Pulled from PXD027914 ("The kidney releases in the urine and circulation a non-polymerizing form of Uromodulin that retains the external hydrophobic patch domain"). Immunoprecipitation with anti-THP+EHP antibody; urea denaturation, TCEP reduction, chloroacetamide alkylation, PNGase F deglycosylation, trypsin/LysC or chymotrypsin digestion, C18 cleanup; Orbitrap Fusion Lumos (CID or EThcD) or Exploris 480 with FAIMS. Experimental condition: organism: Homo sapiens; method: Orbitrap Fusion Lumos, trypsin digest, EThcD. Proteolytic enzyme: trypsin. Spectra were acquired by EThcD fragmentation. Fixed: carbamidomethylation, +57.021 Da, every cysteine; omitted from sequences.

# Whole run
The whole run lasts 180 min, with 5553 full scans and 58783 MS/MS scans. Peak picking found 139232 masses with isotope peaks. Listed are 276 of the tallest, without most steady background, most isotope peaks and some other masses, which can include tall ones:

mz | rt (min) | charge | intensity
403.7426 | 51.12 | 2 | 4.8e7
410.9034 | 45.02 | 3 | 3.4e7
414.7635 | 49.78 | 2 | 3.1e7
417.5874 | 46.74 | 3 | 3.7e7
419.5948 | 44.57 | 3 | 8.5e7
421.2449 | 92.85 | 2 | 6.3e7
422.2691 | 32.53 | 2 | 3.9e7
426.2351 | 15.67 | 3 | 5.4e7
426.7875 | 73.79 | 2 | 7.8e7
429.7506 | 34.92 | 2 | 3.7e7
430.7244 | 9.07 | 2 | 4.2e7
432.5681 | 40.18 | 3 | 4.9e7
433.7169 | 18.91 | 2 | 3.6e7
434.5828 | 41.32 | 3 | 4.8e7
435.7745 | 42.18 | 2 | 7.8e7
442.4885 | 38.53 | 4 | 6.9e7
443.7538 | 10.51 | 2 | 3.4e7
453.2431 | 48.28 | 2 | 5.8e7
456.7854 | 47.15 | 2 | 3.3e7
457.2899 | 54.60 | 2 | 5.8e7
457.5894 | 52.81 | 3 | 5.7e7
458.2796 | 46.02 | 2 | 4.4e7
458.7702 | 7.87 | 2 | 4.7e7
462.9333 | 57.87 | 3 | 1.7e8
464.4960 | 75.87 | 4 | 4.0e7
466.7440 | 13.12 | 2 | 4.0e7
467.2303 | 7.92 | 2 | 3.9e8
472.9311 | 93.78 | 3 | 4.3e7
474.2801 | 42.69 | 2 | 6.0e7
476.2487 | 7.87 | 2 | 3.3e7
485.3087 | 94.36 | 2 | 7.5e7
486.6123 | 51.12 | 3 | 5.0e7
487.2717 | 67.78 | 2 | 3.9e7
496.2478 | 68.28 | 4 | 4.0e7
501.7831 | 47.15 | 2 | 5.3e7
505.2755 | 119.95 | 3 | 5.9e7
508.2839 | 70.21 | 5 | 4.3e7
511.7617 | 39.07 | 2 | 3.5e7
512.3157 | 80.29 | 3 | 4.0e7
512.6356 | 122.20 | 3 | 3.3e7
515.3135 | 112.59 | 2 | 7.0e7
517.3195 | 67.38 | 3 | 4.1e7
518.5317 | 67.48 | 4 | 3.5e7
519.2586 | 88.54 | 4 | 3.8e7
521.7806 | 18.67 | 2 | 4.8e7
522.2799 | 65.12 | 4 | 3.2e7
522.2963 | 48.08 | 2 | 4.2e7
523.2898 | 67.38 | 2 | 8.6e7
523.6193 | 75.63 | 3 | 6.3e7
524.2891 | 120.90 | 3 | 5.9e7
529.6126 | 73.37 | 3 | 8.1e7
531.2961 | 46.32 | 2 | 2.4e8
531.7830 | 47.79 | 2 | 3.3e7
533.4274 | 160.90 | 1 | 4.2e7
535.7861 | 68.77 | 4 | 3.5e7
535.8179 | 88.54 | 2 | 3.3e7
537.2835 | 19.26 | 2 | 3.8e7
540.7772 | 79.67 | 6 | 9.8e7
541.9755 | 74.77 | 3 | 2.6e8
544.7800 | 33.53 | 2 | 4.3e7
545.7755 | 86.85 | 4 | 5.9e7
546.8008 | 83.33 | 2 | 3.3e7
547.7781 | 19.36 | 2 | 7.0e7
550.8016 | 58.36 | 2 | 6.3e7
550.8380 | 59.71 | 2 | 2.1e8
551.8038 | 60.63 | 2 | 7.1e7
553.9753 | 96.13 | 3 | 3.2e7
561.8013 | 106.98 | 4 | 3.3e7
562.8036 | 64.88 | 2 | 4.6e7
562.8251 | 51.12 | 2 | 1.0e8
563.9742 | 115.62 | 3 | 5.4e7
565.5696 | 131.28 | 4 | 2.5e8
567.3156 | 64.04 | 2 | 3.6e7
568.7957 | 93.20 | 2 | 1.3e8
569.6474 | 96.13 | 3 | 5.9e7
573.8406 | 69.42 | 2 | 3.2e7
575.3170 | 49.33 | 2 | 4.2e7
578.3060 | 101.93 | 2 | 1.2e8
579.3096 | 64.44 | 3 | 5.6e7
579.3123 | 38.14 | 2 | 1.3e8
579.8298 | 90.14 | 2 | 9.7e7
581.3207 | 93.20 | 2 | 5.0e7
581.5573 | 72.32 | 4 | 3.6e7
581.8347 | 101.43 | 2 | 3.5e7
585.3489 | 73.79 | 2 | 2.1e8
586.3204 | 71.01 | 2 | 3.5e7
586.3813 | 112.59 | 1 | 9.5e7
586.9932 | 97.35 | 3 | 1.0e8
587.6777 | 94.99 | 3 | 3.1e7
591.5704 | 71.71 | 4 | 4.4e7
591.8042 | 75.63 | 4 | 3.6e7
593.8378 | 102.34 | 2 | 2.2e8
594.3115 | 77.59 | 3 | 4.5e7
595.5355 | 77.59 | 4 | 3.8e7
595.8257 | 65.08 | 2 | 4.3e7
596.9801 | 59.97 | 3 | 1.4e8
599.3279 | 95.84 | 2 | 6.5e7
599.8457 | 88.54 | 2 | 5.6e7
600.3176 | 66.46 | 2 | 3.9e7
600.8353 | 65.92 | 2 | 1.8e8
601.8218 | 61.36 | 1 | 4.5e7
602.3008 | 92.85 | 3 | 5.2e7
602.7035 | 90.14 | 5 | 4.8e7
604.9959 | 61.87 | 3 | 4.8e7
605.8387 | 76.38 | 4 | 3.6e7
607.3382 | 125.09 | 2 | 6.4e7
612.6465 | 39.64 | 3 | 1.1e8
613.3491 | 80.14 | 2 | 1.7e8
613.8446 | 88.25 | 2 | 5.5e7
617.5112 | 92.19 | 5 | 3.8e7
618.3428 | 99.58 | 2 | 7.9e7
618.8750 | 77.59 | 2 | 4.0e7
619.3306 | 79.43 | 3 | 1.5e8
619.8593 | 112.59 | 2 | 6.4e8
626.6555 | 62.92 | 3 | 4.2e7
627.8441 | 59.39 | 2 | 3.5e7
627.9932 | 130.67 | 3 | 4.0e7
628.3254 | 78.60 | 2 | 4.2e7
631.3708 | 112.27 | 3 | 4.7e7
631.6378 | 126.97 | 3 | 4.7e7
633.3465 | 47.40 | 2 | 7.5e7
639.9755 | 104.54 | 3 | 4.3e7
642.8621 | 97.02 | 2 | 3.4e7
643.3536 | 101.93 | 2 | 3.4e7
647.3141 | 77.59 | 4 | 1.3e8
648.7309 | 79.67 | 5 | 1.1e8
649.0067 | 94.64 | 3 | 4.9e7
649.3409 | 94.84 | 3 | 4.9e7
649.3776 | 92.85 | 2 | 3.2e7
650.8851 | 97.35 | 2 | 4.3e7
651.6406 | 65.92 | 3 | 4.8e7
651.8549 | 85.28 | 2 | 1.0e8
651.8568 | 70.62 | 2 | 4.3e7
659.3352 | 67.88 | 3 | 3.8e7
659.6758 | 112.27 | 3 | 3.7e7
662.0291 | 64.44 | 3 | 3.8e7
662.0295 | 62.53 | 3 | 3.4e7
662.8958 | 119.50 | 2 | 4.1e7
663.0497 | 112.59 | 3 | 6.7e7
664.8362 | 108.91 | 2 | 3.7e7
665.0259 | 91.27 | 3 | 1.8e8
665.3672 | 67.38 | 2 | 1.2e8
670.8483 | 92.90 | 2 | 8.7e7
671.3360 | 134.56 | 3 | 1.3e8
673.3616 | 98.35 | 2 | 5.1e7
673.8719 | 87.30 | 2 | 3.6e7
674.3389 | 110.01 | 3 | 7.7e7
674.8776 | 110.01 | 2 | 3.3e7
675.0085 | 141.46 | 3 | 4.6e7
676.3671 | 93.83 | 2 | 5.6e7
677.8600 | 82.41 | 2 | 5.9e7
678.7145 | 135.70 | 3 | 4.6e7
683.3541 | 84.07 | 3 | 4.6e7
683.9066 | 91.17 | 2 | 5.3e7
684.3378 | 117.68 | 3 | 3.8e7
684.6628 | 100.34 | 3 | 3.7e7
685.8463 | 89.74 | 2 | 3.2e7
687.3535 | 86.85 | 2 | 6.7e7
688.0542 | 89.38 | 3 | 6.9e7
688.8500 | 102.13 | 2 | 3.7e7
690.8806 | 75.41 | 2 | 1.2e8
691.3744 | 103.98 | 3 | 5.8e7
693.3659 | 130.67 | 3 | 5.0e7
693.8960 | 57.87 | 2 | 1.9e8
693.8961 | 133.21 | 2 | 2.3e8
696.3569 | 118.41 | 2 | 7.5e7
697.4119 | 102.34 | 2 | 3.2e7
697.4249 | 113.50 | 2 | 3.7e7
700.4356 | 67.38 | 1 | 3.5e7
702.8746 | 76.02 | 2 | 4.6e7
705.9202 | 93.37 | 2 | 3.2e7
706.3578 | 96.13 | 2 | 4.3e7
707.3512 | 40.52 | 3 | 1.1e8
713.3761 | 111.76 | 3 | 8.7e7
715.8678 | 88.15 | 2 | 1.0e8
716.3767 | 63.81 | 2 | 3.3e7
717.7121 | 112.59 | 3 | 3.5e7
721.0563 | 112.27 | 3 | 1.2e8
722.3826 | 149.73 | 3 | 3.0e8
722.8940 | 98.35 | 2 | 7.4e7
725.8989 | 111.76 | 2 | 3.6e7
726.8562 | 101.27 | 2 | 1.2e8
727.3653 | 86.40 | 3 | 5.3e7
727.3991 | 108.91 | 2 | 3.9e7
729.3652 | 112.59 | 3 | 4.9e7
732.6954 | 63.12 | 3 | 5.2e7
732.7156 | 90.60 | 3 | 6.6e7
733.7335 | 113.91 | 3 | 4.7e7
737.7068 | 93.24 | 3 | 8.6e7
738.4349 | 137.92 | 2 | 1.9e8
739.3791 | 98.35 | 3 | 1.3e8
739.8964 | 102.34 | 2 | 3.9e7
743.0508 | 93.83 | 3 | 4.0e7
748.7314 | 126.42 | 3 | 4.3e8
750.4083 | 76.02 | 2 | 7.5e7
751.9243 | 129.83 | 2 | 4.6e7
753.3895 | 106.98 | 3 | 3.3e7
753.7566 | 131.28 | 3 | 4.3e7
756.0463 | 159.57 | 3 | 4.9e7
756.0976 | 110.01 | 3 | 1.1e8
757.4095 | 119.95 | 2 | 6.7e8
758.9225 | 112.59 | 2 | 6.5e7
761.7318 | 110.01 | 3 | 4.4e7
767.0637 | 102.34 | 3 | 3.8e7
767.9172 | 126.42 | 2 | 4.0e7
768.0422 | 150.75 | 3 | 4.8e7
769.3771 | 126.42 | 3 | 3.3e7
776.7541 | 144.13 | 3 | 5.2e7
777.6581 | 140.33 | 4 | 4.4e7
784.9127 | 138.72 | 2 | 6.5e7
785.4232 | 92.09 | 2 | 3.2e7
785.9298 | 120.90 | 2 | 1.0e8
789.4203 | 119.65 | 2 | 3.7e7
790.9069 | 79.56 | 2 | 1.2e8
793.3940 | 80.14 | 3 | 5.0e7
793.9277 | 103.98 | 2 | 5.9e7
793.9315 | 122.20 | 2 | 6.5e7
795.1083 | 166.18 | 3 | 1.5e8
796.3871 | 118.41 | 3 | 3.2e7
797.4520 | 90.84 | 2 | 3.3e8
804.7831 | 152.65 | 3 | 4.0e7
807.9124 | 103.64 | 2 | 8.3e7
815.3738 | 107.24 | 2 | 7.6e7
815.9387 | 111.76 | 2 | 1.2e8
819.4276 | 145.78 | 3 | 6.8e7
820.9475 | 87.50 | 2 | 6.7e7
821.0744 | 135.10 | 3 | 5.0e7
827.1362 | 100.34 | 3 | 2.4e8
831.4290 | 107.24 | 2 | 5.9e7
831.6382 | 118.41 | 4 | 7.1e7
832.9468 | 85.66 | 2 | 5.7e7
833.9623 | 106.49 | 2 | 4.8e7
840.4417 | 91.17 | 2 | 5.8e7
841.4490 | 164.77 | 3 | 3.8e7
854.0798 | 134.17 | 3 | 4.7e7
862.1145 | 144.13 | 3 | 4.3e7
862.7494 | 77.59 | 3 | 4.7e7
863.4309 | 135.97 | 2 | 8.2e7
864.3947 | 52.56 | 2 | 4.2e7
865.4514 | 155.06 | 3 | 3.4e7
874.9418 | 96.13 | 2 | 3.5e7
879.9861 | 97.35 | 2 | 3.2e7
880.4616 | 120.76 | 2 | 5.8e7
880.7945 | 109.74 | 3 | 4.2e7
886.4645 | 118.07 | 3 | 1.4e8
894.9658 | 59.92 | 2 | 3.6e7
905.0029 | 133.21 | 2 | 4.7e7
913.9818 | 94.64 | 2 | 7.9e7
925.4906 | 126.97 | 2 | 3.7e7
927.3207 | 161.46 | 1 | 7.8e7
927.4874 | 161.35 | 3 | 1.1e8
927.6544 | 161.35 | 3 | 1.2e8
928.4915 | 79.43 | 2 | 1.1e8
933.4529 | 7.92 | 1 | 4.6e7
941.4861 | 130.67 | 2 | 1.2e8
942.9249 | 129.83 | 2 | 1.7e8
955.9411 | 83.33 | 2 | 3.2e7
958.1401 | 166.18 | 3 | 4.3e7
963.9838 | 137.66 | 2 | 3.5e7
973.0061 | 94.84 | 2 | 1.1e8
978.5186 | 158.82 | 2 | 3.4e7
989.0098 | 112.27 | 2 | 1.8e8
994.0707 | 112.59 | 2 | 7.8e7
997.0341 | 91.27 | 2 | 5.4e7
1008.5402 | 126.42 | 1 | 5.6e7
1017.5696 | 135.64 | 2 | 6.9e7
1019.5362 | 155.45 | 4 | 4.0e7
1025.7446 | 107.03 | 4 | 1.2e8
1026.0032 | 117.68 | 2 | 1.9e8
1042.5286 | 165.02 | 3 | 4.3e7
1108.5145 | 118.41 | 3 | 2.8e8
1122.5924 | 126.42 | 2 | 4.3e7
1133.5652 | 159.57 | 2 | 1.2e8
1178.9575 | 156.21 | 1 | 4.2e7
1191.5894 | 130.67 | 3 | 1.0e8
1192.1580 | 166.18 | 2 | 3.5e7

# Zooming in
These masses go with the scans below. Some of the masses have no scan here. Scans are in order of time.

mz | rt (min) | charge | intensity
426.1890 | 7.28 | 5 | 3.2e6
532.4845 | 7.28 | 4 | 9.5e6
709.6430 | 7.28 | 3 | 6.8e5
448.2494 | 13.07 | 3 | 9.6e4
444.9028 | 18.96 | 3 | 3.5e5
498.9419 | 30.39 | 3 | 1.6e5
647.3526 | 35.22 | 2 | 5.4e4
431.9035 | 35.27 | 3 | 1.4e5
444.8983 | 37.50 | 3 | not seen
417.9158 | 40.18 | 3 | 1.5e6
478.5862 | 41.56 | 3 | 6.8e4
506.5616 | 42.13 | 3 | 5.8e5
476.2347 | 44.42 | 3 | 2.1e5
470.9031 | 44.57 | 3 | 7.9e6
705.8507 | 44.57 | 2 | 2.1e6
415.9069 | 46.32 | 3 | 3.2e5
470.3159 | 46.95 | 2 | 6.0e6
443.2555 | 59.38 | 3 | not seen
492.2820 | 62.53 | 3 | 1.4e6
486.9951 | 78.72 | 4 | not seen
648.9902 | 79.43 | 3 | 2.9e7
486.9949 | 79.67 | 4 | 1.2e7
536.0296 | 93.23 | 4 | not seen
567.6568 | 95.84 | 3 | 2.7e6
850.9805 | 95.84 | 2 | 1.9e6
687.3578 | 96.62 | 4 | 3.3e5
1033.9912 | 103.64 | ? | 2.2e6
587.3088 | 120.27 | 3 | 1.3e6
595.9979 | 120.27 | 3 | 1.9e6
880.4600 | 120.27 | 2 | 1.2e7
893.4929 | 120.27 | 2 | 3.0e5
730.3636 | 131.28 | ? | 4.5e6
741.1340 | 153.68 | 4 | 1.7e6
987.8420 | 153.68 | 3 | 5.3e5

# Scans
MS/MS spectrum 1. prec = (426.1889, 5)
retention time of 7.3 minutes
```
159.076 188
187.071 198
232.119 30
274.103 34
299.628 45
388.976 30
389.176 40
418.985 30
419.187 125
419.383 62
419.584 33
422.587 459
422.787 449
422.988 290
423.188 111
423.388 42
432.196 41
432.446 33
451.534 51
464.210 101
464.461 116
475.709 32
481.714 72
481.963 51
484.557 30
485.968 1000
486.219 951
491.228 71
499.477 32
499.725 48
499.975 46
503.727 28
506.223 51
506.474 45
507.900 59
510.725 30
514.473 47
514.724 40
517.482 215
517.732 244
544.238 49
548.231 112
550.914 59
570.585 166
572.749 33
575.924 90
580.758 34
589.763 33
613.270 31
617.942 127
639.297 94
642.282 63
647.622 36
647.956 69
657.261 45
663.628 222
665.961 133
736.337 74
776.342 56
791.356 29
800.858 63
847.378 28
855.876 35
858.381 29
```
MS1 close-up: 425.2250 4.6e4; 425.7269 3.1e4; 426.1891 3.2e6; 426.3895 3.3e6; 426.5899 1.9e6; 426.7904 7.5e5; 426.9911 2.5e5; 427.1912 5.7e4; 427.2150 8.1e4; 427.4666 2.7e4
Top candidate: DASQEEVAHGHVHGEGGHHH
Assignment confidence: 0.99
Annotation: 159.076 a2, 187.071 b2, 274.103 b3, 388.976 y18 5+, 389.176 y18 5+ 13C, 419.187 c4, 422.587 precursor-H2O 5+, 422.787 precursor-NH3 5+, 422.988 precursor-NH3 5+ 13C, 423.188 precursor-NH3 5+ 13C2, 423.388 precursor-NH3 5+ 13C3, 451.534 z13 3+, 475.709 z9 2+, 484.557 z14 3+, 486.219 int QEEV, 491.228 c14 3+, 544.238 y5, 548.231 c5, 570.585 z16 3+, 572.749 z11 2+, 575.924 y16 3+, 580.758 y11 2+, 589.763 c11 2+, 613.270 z17 3+, 617.942 c18 3+, 639.297 c12 2+, 642.282 z18 3+, 647.622 y18 3+, 647.956 y18 3+ 13C, 657.261 z6, 663.628 c19 3+, 665.961 z19 3+, 736.337 c14 2+, 776.342 c7, 800.858 c15 2+, 847.378 c8

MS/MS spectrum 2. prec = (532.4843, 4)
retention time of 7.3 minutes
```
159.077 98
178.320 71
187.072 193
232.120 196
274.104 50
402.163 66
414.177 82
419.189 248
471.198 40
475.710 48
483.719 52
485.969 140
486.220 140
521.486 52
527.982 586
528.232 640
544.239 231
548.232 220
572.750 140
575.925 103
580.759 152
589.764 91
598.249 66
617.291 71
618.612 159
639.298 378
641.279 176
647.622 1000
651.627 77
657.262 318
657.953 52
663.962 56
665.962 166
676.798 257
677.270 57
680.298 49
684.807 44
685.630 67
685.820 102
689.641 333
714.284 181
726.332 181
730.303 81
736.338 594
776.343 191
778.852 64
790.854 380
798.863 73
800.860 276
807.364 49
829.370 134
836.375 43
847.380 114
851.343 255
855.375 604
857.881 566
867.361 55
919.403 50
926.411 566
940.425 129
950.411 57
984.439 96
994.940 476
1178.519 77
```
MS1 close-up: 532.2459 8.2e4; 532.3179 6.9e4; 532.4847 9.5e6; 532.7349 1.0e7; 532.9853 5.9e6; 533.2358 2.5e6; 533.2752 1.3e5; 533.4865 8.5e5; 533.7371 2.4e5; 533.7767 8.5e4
The same neutral mass as scan 1, in a different charge state and at about the same time. Shared peaks include scan 1's y5, y11 2+, y16 3+, y18 3+, z6, z9 2+, z11 2+ and z19 3+.
Top candidate: DASQEEVAHGHVHGEGGHHH
Assignment confidence: 0.99
Annotation: 159.077 a2, 187.072 b2, 274.104 b3, 402.163 b4, 414.177 z3, 419.189 c4, 471.198 z4, 475.710 z9 2+, 483.719 y9 2+, 485.969 y18 4+, 486.220 int QEEV, 527.982 precursor-H2O 4+, 528.232 precursor-NH3 4+, 544.239 y5, 548.232 c5, 572.750 z11 2+, 575.925 y16 3+, 580.759 y11 2+, 589.764 c11 2+, 618.612 y17 3+, 639.298 c12 2+, 641.279 z12 2+, 647.622 y18 3+, 657.262 z6, 657.953 b19 3+, 665.962 z19 3+, 676.798 z13 2+, 677.270 c6, 684.807 y13 2+, 714.284 z7, 726.332 z14 2+, 730.303 y7, 736.338 c14 2+, 776.343 c7, 790.854 z15 2+, 798.863 y15 2+, 800.860 c15 2+, 829.370 c16 2+, 847.380 c8, 851.343 z8, 855.375 z16 2+, 857.881 c17 2+, 867.361 y8, 919.403 z17 2+, 926.411 c18 2+, 950.411 z9, 984.439 c9, 994.940 c19 2+, 1178.519 c11

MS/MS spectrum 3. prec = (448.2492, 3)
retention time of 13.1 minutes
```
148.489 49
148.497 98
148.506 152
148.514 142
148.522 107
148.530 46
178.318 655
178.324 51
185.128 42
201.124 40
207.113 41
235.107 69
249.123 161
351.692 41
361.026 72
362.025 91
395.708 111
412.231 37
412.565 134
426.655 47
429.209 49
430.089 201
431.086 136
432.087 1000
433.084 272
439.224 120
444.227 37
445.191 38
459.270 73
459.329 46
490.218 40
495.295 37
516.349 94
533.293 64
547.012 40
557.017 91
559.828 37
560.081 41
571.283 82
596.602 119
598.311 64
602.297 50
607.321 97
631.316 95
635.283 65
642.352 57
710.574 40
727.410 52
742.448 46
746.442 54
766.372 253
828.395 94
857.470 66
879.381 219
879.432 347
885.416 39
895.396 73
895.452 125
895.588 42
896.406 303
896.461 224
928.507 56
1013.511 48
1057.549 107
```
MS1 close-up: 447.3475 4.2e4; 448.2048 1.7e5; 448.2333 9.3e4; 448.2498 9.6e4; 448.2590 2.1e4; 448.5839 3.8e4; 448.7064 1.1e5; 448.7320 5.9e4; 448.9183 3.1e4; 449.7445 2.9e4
Top candidate: LSIKGEPDAERK
Assignment confidence: 0.90
Annotation: 201.124 b2, 459.329 c4, 516.349 c5, 602.297 z5, 742.448 c7, 828.395 z7, 857.470 c8, 885.416 z8, 928.507 c9, 1013.511 z9, 1057.549 c10

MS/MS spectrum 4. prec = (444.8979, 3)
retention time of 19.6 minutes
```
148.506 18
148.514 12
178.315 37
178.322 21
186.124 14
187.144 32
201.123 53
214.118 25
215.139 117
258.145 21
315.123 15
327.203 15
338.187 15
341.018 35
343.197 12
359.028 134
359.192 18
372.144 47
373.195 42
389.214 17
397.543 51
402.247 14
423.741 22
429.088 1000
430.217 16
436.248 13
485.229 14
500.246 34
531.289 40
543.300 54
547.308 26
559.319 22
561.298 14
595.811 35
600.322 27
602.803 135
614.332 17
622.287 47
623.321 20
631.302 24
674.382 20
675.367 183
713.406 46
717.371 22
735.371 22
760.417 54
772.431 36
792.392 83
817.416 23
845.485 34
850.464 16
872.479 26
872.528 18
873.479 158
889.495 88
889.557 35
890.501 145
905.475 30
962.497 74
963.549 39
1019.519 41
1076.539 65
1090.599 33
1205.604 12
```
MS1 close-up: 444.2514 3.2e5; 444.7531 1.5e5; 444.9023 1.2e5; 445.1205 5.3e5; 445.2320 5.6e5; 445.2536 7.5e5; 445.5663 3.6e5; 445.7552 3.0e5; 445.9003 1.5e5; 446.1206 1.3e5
Top candidate: unassigned

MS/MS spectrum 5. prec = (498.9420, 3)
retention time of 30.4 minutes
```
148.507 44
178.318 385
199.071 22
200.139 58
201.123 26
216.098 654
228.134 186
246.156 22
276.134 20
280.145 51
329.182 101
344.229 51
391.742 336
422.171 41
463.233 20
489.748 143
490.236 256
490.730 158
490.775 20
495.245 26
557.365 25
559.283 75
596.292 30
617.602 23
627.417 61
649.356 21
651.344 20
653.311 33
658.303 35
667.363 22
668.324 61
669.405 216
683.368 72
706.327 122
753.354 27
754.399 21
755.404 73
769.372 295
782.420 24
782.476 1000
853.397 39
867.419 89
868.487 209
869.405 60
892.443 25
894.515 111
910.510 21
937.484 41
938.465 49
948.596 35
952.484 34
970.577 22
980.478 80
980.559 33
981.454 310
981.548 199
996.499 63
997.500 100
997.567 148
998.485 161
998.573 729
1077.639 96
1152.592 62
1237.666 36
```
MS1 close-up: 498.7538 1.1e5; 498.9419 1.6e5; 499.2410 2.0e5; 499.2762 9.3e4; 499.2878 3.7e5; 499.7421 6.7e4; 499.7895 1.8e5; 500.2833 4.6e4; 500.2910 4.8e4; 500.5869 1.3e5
Top candidate: KPTLLGLAHECQK
Assignment confidence: 0.45
Not ruled out: KPTLIGLAHECQK (0.45)
Annotation (top candidate): 344.229 c3, 627.417 c6, 683.368 c12 2+, 867.419 y7-H2O, 869.405 z7, 948.596 c9, 1077.639 c10, 1152.592 z10, 1237.666 c11

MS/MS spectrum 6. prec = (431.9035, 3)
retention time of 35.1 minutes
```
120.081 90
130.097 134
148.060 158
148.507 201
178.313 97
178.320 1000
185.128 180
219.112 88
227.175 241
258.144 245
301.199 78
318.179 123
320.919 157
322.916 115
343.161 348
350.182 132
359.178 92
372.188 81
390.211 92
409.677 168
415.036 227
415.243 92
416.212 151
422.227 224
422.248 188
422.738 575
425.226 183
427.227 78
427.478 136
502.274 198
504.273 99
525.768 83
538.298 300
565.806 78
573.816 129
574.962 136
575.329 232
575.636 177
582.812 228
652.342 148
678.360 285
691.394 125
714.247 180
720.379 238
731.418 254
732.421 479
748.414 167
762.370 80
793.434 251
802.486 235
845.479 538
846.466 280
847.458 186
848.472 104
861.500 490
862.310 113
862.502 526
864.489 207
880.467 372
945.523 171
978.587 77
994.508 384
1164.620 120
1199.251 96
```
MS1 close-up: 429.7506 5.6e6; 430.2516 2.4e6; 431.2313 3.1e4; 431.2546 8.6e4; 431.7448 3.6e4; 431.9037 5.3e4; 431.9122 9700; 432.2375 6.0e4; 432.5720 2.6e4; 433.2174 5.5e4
Top candidate: FANKPAFSNLGK
Assignment confidence: 0.99
Annotation: 120.081 Imm-F, 219.112 b2, 301.199 z3, 350.182 c3, 372.188 int SNLG, 415.243 z4, 502.274 z5, 538.298 y10 2+, 565.806 z11 2+, 573.816 y11 2+, 575.329 c5, 582.812 c11 2+, 720.379 z7, 793.434 c7, 880.467 c8, 945.523 z9, 994.508 c9, 1164.620 c11

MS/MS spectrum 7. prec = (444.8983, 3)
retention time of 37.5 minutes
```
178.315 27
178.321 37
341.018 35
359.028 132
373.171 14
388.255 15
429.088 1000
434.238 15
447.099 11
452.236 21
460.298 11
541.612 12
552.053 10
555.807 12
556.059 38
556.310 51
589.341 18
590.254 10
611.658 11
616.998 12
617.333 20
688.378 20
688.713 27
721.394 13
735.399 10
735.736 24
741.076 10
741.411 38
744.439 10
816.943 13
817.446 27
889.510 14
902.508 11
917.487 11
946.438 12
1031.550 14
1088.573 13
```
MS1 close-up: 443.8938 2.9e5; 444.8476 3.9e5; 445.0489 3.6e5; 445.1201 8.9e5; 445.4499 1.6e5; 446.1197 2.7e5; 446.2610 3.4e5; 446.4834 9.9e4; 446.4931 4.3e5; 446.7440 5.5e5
Top candidate: IKELGWASEGDK
Assignment confidence: 0.90
Annotation: 388.255 c3, 434.238 b8-H2O 2+, 590.254 z6, 744.439 c6, 902.508 c8, 946.438 z9, 1031.550 c9, 1088.573 c10

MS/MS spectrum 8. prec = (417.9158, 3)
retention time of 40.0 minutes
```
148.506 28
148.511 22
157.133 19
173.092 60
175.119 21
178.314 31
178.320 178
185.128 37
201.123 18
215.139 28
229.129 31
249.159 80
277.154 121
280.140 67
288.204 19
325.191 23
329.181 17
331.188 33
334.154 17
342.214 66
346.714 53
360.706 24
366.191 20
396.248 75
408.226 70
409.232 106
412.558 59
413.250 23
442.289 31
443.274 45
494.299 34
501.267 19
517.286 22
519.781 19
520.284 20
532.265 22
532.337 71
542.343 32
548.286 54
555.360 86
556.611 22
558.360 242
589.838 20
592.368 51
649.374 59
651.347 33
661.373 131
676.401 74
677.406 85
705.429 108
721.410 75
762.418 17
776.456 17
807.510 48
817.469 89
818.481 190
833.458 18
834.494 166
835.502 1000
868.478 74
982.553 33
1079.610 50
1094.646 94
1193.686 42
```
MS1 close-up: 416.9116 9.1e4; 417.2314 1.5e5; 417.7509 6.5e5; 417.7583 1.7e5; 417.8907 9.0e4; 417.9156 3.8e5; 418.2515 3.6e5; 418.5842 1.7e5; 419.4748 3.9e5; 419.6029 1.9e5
Top candidate: RIPAHEFLLR
Assignment confidence: 0.99
Annotation: 175.119 y1, 288.204 y2, 532.337 z4, 592.368 c5, 661.373 z5, 721.410 c6, 868.478 c7, 982.553 y8, 1079.610 z9, 1094.646 c9

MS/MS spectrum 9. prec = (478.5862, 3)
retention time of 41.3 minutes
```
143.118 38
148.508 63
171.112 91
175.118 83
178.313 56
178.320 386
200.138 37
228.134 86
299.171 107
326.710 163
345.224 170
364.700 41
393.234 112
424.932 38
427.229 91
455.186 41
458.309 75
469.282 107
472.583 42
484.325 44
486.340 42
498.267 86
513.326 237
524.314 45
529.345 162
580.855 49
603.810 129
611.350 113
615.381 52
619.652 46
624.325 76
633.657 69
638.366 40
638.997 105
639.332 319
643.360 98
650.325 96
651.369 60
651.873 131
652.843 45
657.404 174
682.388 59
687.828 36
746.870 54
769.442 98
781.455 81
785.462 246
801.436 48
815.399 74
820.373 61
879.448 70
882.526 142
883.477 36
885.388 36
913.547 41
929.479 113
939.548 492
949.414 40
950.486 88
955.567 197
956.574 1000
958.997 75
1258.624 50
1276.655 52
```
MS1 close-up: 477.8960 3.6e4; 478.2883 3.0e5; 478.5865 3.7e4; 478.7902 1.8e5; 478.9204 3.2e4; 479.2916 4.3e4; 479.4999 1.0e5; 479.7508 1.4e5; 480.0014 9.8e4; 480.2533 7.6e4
Top candidate: none found
A peptide near this m/z would explain some peaks: GLGAQAIAVR (2+, m/z 478.29): 171.112 b2, 175.118 y1, 228.134 b3, 299.171 b4, 345.224 y3, 427.229 b5, 458.309 y4, 498.267 b6, 529.345 y5, 611.350 b7, 657.404 y6, 682.388 b8, 781.455 b9, 785.462 y8

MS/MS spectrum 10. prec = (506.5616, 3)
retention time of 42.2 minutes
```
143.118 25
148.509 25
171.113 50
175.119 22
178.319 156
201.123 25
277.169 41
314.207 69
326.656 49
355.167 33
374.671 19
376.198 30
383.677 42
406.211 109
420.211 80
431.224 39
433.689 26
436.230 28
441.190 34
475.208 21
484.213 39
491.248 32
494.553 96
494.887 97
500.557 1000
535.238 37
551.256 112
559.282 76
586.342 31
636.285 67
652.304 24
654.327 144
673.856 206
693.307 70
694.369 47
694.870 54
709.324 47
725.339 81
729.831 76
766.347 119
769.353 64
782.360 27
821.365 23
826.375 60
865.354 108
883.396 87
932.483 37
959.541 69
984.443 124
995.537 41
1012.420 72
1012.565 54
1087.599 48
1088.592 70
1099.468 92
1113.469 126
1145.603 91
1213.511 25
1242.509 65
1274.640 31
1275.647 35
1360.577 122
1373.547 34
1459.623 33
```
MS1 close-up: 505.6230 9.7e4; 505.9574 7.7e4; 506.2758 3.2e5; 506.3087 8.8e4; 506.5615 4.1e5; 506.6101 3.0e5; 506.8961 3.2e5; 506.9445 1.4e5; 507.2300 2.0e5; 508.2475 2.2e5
Top candidate: no reliable match

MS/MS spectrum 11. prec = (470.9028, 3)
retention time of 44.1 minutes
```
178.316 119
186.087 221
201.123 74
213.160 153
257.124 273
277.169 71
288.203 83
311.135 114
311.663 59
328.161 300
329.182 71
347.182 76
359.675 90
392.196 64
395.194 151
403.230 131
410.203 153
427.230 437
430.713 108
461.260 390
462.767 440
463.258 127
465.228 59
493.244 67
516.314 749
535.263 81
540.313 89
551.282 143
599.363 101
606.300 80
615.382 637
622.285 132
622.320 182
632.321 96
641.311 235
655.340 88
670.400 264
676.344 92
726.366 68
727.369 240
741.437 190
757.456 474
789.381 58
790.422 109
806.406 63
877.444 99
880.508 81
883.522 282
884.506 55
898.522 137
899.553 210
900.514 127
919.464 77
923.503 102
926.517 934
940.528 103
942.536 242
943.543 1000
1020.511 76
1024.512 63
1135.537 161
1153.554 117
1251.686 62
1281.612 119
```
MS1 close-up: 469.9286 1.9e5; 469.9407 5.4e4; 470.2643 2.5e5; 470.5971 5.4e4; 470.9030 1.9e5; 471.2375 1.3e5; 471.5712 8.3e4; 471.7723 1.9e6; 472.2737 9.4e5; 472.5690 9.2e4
Top candidate: MKDTELAAFEQK
Assignment confidence: 0.99
Annotation: 277.169 c2, 311.663 y5 2+, 347.182 y6 2+, 359.675 b6 2+, 392.196 c3, 395.194 b7 2+, 430.713 b8 2+, 465.228 precursor-NH3 3+, 493.244 c4, 535.263 z4, 551.282 y4, 606.300 z5, 622.285 c5, 622.320 y5, 632.321 z11 2+, 641.311 c11 2+, 789.381 b7, 790.422 z7, 806.406 c7, 877.444 c8, 919.464 z8, 1020.511 z9, 1024.512 c9, 1135.537 z10, 1153.554 c10, 1281.612 c11
Probably mixed in: ANAAVIDLR (2+, m/z 471.77): 186.087 b2, 257.124 b3, 288.203 y2, 328.161 b4, 403.230 y3, 427.230 b5, 516.314 y4, 540.313 b6, 615.382 y5, 655.340 b7, 757.456 y7

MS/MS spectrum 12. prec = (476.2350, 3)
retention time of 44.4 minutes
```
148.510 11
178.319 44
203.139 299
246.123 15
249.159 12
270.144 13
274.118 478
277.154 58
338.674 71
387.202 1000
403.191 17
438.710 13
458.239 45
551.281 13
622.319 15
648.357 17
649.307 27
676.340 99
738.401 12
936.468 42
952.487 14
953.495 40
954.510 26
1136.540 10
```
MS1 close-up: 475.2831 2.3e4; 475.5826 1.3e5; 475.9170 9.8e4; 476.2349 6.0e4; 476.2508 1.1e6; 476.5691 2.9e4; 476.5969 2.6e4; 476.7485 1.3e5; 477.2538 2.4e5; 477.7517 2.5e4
Relative to scan 11, the neutral mass is about 16.00 Da heavier. Shared peaks include that scan's y4 and y5. Moved by the same mass, divided by the ion's charge: scan 11's b7 2+ to 403.191, b8 2+ to 438.710, c11 2+ to 649.307.
Top candidate: M[+15.9949]KDTELAAFEQK
Assignment confidence: 0.90
Annotation: 403.191 b7 2+, 438.710 b8 2+, 551.281 y4, 622.319 y5, 649.307 c11 2+, 1136.540 z10+H

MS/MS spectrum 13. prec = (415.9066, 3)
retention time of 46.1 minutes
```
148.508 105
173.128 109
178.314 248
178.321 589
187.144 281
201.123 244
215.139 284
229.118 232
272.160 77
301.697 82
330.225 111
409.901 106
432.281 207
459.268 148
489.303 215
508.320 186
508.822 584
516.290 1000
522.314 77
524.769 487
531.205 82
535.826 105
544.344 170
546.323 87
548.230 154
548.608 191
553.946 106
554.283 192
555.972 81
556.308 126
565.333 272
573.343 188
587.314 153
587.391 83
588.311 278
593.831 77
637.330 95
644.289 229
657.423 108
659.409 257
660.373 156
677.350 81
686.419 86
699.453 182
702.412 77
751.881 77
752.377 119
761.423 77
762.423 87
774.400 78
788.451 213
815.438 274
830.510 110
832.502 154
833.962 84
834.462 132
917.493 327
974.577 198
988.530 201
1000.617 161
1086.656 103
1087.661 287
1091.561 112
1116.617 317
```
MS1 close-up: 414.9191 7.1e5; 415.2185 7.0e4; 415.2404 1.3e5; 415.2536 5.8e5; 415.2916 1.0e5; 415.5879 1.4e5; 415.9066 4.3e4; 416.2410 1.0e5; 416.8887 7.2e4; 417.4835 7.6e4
Top candidate: none found

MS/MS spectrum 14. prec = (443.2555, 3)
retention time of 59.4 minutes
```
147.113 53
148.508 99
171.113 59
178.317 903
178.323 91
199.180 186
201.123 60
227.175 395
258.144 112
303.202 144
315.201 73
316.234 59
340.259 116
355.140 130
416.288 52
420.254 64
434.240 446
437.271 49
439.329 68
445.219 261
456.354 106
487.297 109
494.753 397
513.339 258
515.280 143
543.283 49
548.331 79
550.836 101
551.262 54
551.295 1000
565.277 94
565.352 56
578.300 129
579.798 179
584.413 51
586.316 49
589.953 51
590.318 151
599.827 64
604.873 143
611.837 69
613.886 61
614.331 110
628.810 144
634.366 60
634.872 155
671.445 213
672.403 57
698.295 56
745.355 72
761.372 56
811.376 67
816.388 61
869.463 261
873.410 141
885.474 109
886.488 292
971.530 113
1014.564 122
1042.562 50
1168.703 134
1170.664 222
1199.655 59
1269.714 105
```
Top candidate: LLIVGASDPMRR
Assignment confidence: 0.99
Annotation: 199.180 a2, 227.175 b2, 315.201 z2, 340.259 b3, 439.329 b4, 445.219 y8 2+, 456.354 c4, 494.753 y9 2+, 543.283 z10 2+, 551.295 y10 2+, 584.413 c6, 599.827 z11 2+, 671.445 c7, 745.355 z6, 761.372 y6, 816.388 z7, 873.410 z8, 1014.564 c10, 1170.664 c11, 1199.655 z11+H

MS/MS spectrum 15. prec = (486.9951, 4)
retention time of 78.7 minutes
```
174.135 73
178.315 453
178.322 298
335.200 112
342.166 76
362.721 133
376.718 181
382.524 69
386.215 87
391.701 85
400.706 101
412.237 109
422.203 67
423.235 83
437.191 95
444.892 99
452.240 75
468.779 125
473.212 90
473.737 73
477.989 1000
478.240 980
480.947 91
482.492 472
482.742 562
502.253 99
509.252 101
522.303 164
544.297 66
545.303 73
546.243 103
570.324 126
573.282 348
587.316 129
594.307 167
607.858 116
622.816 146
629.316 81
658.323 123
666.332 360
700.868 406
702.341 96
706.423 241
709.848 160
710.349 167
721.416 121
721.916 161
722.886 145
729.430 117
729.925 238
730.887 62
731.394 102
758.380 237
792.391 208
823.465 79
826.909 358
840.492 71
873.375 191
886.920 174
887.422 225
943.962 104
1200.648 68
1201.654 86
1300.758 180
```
Top candidate: RWPSSSVQDLLNDHKY
Assignment confidence: 0.99
Annotation: 174.135 c1, 342.166 b6-H2O 2+, 382.524 y9 3+, 391.701 b7-H2O 2+, 400.706 b7 2+, 482.492 precursor-H2O 4+, 482.742 precursor-NH3 4+, 509.252 y8 2+, 544.297 c4, 546.243 z4, 573.282 y9 2+, 594.307 c15 3+, 622.816 y10 2+, 658.323 z11 2+, 666.332 y11 2+, 700.868 c12 2+, 709.848 y12 2+, 710.349 y12 2+ 13C, 758.380 c13 2+, 826.909 c14 2+, 886.920 z15 2+, 887.422 z15 2+ 13C

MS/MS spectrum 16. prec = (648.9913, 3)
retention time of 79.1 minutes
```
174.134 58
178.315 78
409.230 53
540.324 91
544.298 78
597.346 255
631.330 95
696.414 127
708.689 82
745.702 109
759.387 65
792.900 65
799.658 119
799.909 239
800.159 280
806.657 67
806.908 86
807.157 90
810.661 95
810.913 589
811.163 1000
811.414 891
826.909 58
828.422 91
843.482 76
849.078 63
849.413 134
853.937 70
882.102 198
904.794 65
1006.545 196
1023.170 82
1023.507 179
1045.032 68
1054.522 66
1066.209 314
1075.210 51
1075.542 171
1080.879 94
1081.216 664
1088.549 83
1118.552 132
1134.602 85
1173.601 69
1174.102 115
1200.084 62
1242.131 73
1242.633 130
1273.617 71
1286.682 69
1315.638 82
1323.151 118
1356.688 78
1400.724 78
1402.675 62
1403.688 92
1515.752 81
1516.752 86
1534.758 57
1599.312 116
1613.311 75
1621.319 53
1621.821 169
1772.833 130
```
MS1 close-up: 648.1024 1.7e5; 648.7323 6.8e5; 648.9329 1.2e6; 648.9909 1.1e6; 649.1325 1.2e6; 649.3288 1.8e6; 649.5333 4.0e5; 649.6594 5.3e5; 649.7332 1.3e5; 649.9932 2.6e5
The same neutral mass as scan 15, at another charge and at about the same time. The peaks in common include that scan's c1, c4 and c14 2+.
Top candidate: RWPSSSVQDLLNDHKY
Assignment confidence: 0.90
Annotation: 174.134 c1, 544.298 c4, 631.330 c5, 826.909 c14 2+, 1173.601 c10, 1286.682 c11, 1315.638 z11, 1400.724 c12, 1402.675 z12, 1403.688 z12 13C, 1515.752 c13, 1516.752 c13 13C, 1772.833 z15

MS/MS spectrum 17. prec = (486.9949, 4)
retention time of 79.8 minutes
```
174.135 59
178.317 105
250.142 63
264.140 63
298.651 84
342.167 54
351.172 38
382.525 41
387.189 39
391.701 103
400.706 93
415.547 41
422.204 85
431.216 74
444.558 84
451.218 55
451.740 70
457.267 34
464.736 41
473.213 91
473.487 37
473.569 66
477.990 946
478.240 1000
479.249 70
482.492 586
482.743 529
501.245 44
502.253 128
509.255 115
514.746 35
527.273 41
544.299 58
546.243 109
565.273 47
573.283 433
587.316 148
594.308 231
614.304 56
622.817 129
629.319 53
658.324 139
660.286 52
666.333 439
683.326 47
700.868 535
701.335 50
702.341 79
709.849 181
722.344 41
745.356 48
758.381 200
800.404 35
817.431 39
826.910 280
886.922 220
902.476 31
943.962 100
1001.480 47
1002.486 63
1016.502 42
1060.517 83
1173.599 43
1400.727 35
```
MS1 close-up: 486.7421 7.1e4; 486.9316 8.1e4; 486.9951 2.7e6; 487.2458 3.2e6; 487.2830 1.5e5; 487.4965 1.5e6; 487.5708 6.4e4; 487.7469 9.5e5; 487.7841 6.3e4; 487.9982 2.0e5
The same precursor as scan 15. The peaks in common include scan 15's y9 2+, y9 3+, y10 2+, y11 2+, y12 2+, z4, z11 2+ and z15 2+.
Top candidate: RWPSSSVQDLLNDHKY
Assignment confidence: 0.99
Annotation: 174.135 c1, 264.140 b4 2+, 298.651 b5-H2O 2+, 342.167 b6-H2O 2+, 351.172 b6 2+, 382.525 y9 3+, 387.189 z6 2+, 391.701 b7-H2O 2+, 400.706 b7 2+, 415.547 y10 3+, 431.216 z3, 444.558 y11 3+, 451.740 y7 2+, 457.267 c3, 464.736 b8 2+, 473.569 y12 3+, 482.492 precursor-H2O 4+, 482.743 precursor-NH3 4+, 501.245 z8 2+, 509.255 y8 2+, 527.273 b4, 544.299 c4, 546.243 z4, 565.273 z9 2+, 573.283 y9 2+, 594.308 c15 3+, 614.304 b5, 622.817 y10 2+, 658.324 z11 2+, 660.286 z5, 666.333 y11 2+, 683.326 b6-H2O, 700.868 c12 2+, 701.335 b6, 709.849 y12 2+, 745.356 z13 2+, 758.381 c13 2+, 800.404 b7, 817.431 c7, 826.910 c14 2+, 886.922 z15 2+, 902.476 y7, 1001.480 z8, 1002.486 z8+H, 1060.517 c9, 1173.599 c10, 1400.727 c12

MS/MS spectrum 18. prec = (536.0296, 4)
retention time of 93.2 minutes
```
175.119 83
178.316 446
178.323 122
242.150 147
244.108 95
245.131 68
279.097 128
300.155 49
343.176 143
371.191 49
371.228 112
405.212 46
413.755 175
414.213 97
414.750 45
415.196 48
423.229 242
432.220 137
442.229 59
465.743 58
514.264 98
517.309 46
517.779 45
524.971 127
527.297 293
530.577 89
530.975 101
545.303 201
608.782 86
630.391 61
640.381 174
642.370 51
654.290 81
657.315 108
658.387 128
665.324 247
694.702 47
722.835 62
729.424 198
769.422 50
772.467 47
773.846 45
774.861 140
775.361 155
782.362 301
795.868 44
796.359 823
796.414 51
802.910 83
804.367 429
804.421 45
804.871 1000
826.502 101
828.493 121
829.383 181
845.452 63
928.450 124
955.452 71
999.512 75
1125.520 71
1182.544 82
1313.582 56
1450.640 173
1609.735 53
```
Top candidate: none found

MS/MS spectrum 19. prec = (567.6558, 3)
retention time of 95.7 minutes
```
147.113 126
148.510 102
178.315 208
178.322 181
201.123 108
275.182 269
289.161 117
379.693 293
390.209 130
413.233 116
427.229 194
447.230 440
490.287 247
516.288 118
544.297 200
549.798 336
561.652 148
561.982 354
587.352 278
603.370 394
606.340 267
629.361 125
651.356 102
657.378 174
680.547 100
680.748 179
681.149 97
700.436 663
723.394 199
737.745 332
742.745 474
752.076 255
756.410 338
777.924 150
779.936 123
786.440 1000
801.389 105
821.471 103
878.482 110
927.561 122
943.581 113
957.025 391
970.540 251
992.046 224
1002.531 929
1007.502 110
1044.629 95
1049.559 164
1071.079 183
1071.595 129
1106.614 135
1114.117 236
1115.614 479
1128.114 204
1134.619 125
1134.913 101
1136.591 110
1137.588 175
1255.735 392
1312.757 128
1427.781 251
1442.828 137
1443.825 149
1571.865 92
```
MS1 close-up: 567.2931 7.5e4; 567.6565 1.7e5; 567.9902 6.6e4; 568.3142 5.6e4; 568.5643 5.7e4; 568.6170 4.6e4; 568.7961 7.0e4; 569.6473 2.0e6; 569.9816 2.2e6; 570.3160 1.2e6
Top candidate: RTDGNITLNLLTLEK
Assignment confidence: 0.99
Annotation: 147.113 y1, 275.182 c2, 379.693 b7 2+, 390.209 c3, 427.229 b8-H2O 2+, 447.230 c4, 490.287 y4, 549.798 b10 2+, 561.652 precursor-H2O 3+, 561.982 precursor-NH3 3+, 587.352 z5, 603.370 y5, 606.340 b11 2+, 700.436 z6, 777.924 b14 2+, 786.440 c14 2+, 927.561 z8, 943.581 y8, 1002.531 c9, 1044.629 y9, 1115.614 c10, 1255.735 z11, 1312.757 z12, 1427.781 z13, 1442.828 c13, 1443.825 c13 13C, 1571.865 c14

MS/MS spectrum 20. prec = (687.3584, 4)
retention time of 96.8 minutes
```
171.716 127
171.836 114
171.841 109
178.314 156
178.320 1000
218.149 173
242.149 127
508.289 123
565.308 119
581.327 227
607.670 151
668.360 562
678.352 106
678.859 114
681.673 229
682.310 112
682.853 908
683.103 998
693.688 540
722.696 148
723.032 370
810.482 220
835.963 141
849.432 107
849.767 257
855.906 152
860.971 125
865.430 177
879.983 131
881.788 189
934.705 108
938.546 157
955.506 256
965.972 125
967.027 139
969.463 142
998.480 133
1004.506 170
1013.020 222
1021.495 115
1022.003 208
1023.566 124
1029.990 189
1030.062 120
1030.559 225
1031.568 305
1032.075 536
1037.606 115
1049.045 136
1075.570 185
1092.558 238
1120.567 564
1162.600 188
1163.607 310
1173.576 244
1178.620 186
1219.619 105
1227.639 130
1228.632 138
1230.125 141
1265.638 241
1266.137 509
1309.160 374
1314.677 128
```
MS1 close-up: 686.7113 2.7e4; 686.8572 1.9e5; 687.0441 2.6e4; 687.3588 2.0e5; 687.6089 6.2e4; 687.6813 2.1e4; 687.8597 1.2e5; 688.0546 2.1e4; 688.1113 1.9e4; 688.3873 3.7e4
Top candidate: SLALLTHGQVSSHYLIGDDASGTIYK
Assignment confidence: 0.50
Not ruled out: SLALLTHGQVSSHYLIGDDASGTLYK (0.50)
Annotation (top candidate): 218.149 c2, 508.289 z4, 565.308 z5, 581.327 y5, 668.360 y6, 682.853 precursor-H2O 4+, 683.103 precursor-NH3 4+, 693.688 b20 3+, 722.696 b21 3+, 723.032 b21 3+ 13C, 810.482 c8, 849.432 y24 3+, 849.767 y24 3+ 13C, 855.906 z16 2+, 860.971 b16 2+, 881.788 z25 3+, 938.546 c9, 955.506 c18 2+, 1004.506 b19 2+, 1013.020 c19 2+, 1037.606 c10, 1120.567 c22 2+, 1173.576 z22 2+, 1227.639 c24 2+, 1230.125 z23 2+, 1265.638 z24 2+, 1266.137 z24 2+ 13C, 1309.160 c25 2+, 1314.677 b13-NH3

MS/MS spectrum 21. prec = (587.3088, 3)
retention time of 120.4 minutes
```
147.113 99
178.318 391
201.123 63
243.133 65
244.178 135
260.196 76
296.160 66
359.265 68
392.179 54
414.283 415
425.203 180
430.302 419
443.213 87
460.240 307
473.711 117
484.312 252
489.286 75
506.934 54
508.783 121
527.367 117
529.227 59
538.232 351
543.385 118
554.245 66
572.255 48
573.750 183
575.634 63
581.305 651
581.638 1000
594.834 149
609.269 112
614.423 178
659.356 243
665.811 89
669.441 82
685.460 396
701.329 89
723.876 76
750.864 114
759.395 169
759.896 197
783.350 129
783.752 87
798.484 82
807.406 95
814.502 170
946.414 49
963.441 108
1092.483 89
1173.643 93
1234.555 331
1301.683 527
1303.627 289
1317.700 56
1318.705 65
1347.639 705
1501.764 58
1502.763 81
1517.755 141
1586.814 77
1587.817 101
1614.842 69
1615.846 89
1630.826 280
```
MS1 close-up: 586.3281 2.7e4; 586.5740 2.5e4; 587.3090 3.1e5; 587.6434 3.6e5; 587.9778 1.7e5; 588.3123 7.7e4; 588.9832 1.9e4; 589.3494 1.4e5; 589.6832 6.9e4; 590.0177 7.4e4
Top candidate: EIAEEPNYEAALAVLK
Assignment confidence: 0.99
Annotation: 147.113 y1, 243.133 b2, 244.178 z2, 260.196 y2, 296.160 b3-H2O, 359.265 y3, 414.283 z4, 425.203 b4-H2O, 430.302 y4, 443.213 b4, 460.240 c4, 489.286 y9 2+, 527.367 z5, 543.385 y5, 554.245 b5-H2O, 572.255 b5, 581.305 precursor-H2O 3+, 581.638 precursor-NH3 3+, 594.834 y11 2+, 614.423 y6, 659.356 y12 2+, 669.441 z7, 685.460 y7, 723.876 y13 2+, 759.395 y14 2+, 759.896 y14 2+ 13C, 783.350 b7, 798.484 z8, 814.502 y8, 946.414 b8, 963.441 c8, 1092.483 c9, 1173.643 z11+H, 1234.555 c11, 1301.683 z12, 1317.700 y12, 1318.705 y12 13C, 1347.639 c12, 1501.764 z14, 1502.763 z14+H, 1614.842 z15, 1615.846 z15+H, 1630.826 c15

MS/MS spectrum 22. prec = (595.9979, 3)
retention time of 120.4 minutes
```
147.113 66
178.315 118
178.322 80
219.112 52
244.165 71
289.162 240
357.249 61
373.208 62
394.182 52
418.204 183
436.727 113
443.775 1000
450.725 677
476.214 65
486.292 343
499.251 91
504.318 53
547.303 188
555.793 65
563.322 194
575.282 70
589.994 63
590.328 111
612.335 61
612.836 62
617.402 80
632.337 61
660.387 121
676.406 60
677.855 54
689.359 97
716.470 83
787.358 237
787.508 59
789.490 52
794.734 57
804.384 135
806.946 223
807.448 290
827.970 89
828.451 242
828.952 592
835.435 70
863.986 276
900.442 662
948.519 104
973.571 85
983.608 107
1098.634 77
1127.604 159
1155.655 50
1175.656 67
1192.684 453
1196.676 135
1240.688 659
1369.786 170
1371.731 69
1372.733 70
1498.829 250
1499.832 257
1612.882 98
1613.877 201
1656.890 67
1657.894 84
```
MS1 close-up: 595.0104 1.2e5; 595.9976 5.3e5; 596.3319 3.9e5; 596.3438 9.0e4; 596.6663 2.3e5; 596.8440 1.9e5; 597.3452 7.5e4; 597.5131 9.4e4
Top candidate: RDELTGDIPIIMLTAK
Assignment confidence: 0.99
Annotation: 147.113 y1, 289.162 c2, 394.182 b7 2+, 418.204 c3, 443.775 y8 2+, 450.725 b8 2+, 499.251 b9 2+, 547.303 z5, 555.793 b10 2+, 563.322 y5, 589.994 precursor-H2O 3+, 590.328 precursor-H2O 3+ 13C, 612.335 b11 2+, 612.836 b11 2+ 13C, 632.337 c5, 660.387 z6, 676.406 y6, 677.855 b12 2+, 689.359 c6, 787.358 b7, 789.490 y7, 804.384 c7, 828.952 c15 2+, 900.442 b8, 983.608 z9, 1098.634 z10, 1127.604 c10, 1155.655 z11, 1240.688 c11, 1369.786 z13, 1371.731 c12, 1372.733 c12 13C, 1498.829 z14, 1499.832 z14+H, 1656.890 c15, 1657.894 c15 13C
Probably mixed in: AFDAAVIFLPK (2+, m/z 596.34): 219.112 b2, 244.165 y2, 357.249 y3, 476.214 b5, 504.318 y4, 575.282 b6, 617.402 y5, 716.470 y6, 787.508 y7, 835.435 b8, 948.519 b9, 973.571 y9

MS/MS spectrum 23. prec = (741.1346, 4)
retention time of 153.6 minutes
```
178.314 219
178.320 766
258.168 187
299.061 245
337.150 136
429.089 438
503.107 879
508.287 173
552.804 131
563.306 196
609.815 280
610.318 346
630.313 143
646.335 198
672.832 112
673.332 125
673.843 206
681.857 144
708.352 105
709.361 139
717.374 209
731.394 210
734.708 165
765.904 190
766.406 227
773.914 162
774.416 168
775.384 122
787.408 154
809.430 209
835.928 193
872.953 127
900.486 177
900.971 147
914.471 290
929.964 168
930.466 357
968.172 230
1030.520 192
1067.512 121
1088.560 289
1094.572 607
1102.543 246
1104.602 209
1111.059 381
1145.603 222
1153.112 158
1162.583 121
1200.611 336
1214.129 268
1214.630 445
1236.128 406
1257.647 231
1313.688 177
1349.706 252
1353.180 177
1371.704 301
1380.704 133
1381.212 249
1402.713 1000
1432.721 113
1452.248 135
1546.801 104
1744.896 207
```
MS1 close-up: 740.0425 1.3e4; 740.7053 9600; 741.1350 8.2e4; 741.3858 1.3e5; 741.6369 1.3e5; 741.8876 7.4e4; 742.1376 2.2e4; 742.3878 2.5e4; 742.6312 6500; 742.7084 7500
Top candidate: FGDLSHILFDQAALAAGDSLKDPAAYVR
Assignment confidence: 0.99
Annotation: 258.168 z2, 337.150 c3, 508.287 y4, 563.306 z5, 609.815 z11 2+, 610.318 z11 2+ 13C, 646.335 y12 2+, 672.832 b12 2+, 673.332 b12 2+ 13C, 673.843 z13 2+, 681.857 y13 2+, 708.352 b13 2+, 709.361 z14 2+, 717.374 y14 2+, 765.904 z15 2+, 766.406 z15 2+ 13C, 773.914 y15 2+, 774.416 y15 2+ 13C, 775.384 z7, 787.408 c7, 809.430 y16 2+, 835.928 b16 2+, 872.953 c17 2+, 900.486 c8, 900.971 z18 2+, 914.471 z26 3+, 930.466 c18 2+, 1088.560 z21 2+, 1094.572 c21 2+, 1104.602 z10+H, 1153.112 y22 2+, 1162.583 c10, 1200.611 c23 2+, 1236.128 c24 2+, 1313.688 z25 2+, 1353.180 c26 2+, 1402.713 c27 2+, 1432.721 c13, 1744.896 c17

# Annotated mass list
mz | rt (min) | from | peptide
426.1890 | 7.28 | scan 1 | DASQEEVAHGHVHGEGGHHH
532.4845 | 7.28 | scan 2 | DASQEEVAHGHVHGEGGHHH
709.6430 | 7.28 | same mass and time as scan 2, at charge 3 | DASQEEVAHGHVHGEGGHHH
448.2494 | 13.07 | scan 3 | LSIKGEPDAERK
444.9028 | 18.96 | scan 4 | unknown
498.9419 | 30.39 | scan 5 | KPTLLGLAHECQK (I or L uncertain)
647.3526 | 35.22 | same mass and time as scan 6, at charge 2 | FANKPAFSNLGK
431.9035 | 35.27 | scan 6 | FANKPAFSNLGK
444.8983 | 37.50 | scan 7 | IKELGWASEGDK
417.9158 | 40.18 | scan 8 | RIPAHEFLLR
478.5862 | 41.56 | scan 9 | unknown
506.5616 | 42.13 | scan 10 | unknown
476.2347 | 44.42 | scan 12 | M[+15.9949]KDTELAAFEQK
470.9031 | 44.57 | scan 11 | MKDTELAAFEQK
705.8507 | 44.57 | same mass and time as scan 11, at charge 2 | MKDTELAAFEQK
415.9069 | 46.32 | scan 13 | unknown
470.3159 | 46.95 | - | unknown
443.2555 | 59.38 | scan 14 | LLIVGASDPMRR
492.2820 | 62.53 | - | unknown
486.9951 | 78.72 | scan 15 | RWPSSSVQDLLNDHKY
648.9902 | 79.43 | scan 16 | RWPSSSVQDLLNDHKY
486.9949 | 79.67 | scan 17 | RWPSSSVQDLLNDHKY
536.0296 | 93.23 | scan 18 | unknown
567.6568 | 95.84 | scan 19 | RTDGNITLNLLTLEK
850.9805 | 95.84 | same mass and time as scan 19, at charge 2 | RTDGNITLNLLTLEK
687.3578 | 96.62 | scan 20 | SLALLTHGQVSSHYLIGDDASGTIYK (I or L uncertain)
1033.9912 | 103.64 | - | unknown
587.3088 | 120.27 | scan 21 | EIAEEPNYEAALAVLK
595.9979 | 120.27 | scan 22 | RDELTGDIPIIMLTAK
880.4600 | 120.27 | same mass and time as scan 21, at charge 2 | EIAEEPNYEAALAVLK
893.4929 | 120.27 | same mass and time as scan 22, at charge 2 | RDELTGDIPIIMLTAK
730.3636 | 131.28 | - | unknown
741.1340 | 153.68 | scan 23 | FGDLSHILFDQAALAAGDSLKDPAAYVR
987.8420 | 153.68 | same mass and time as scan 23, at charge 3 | FGDLSHILFDQAALAAGDSLKDPAAYVR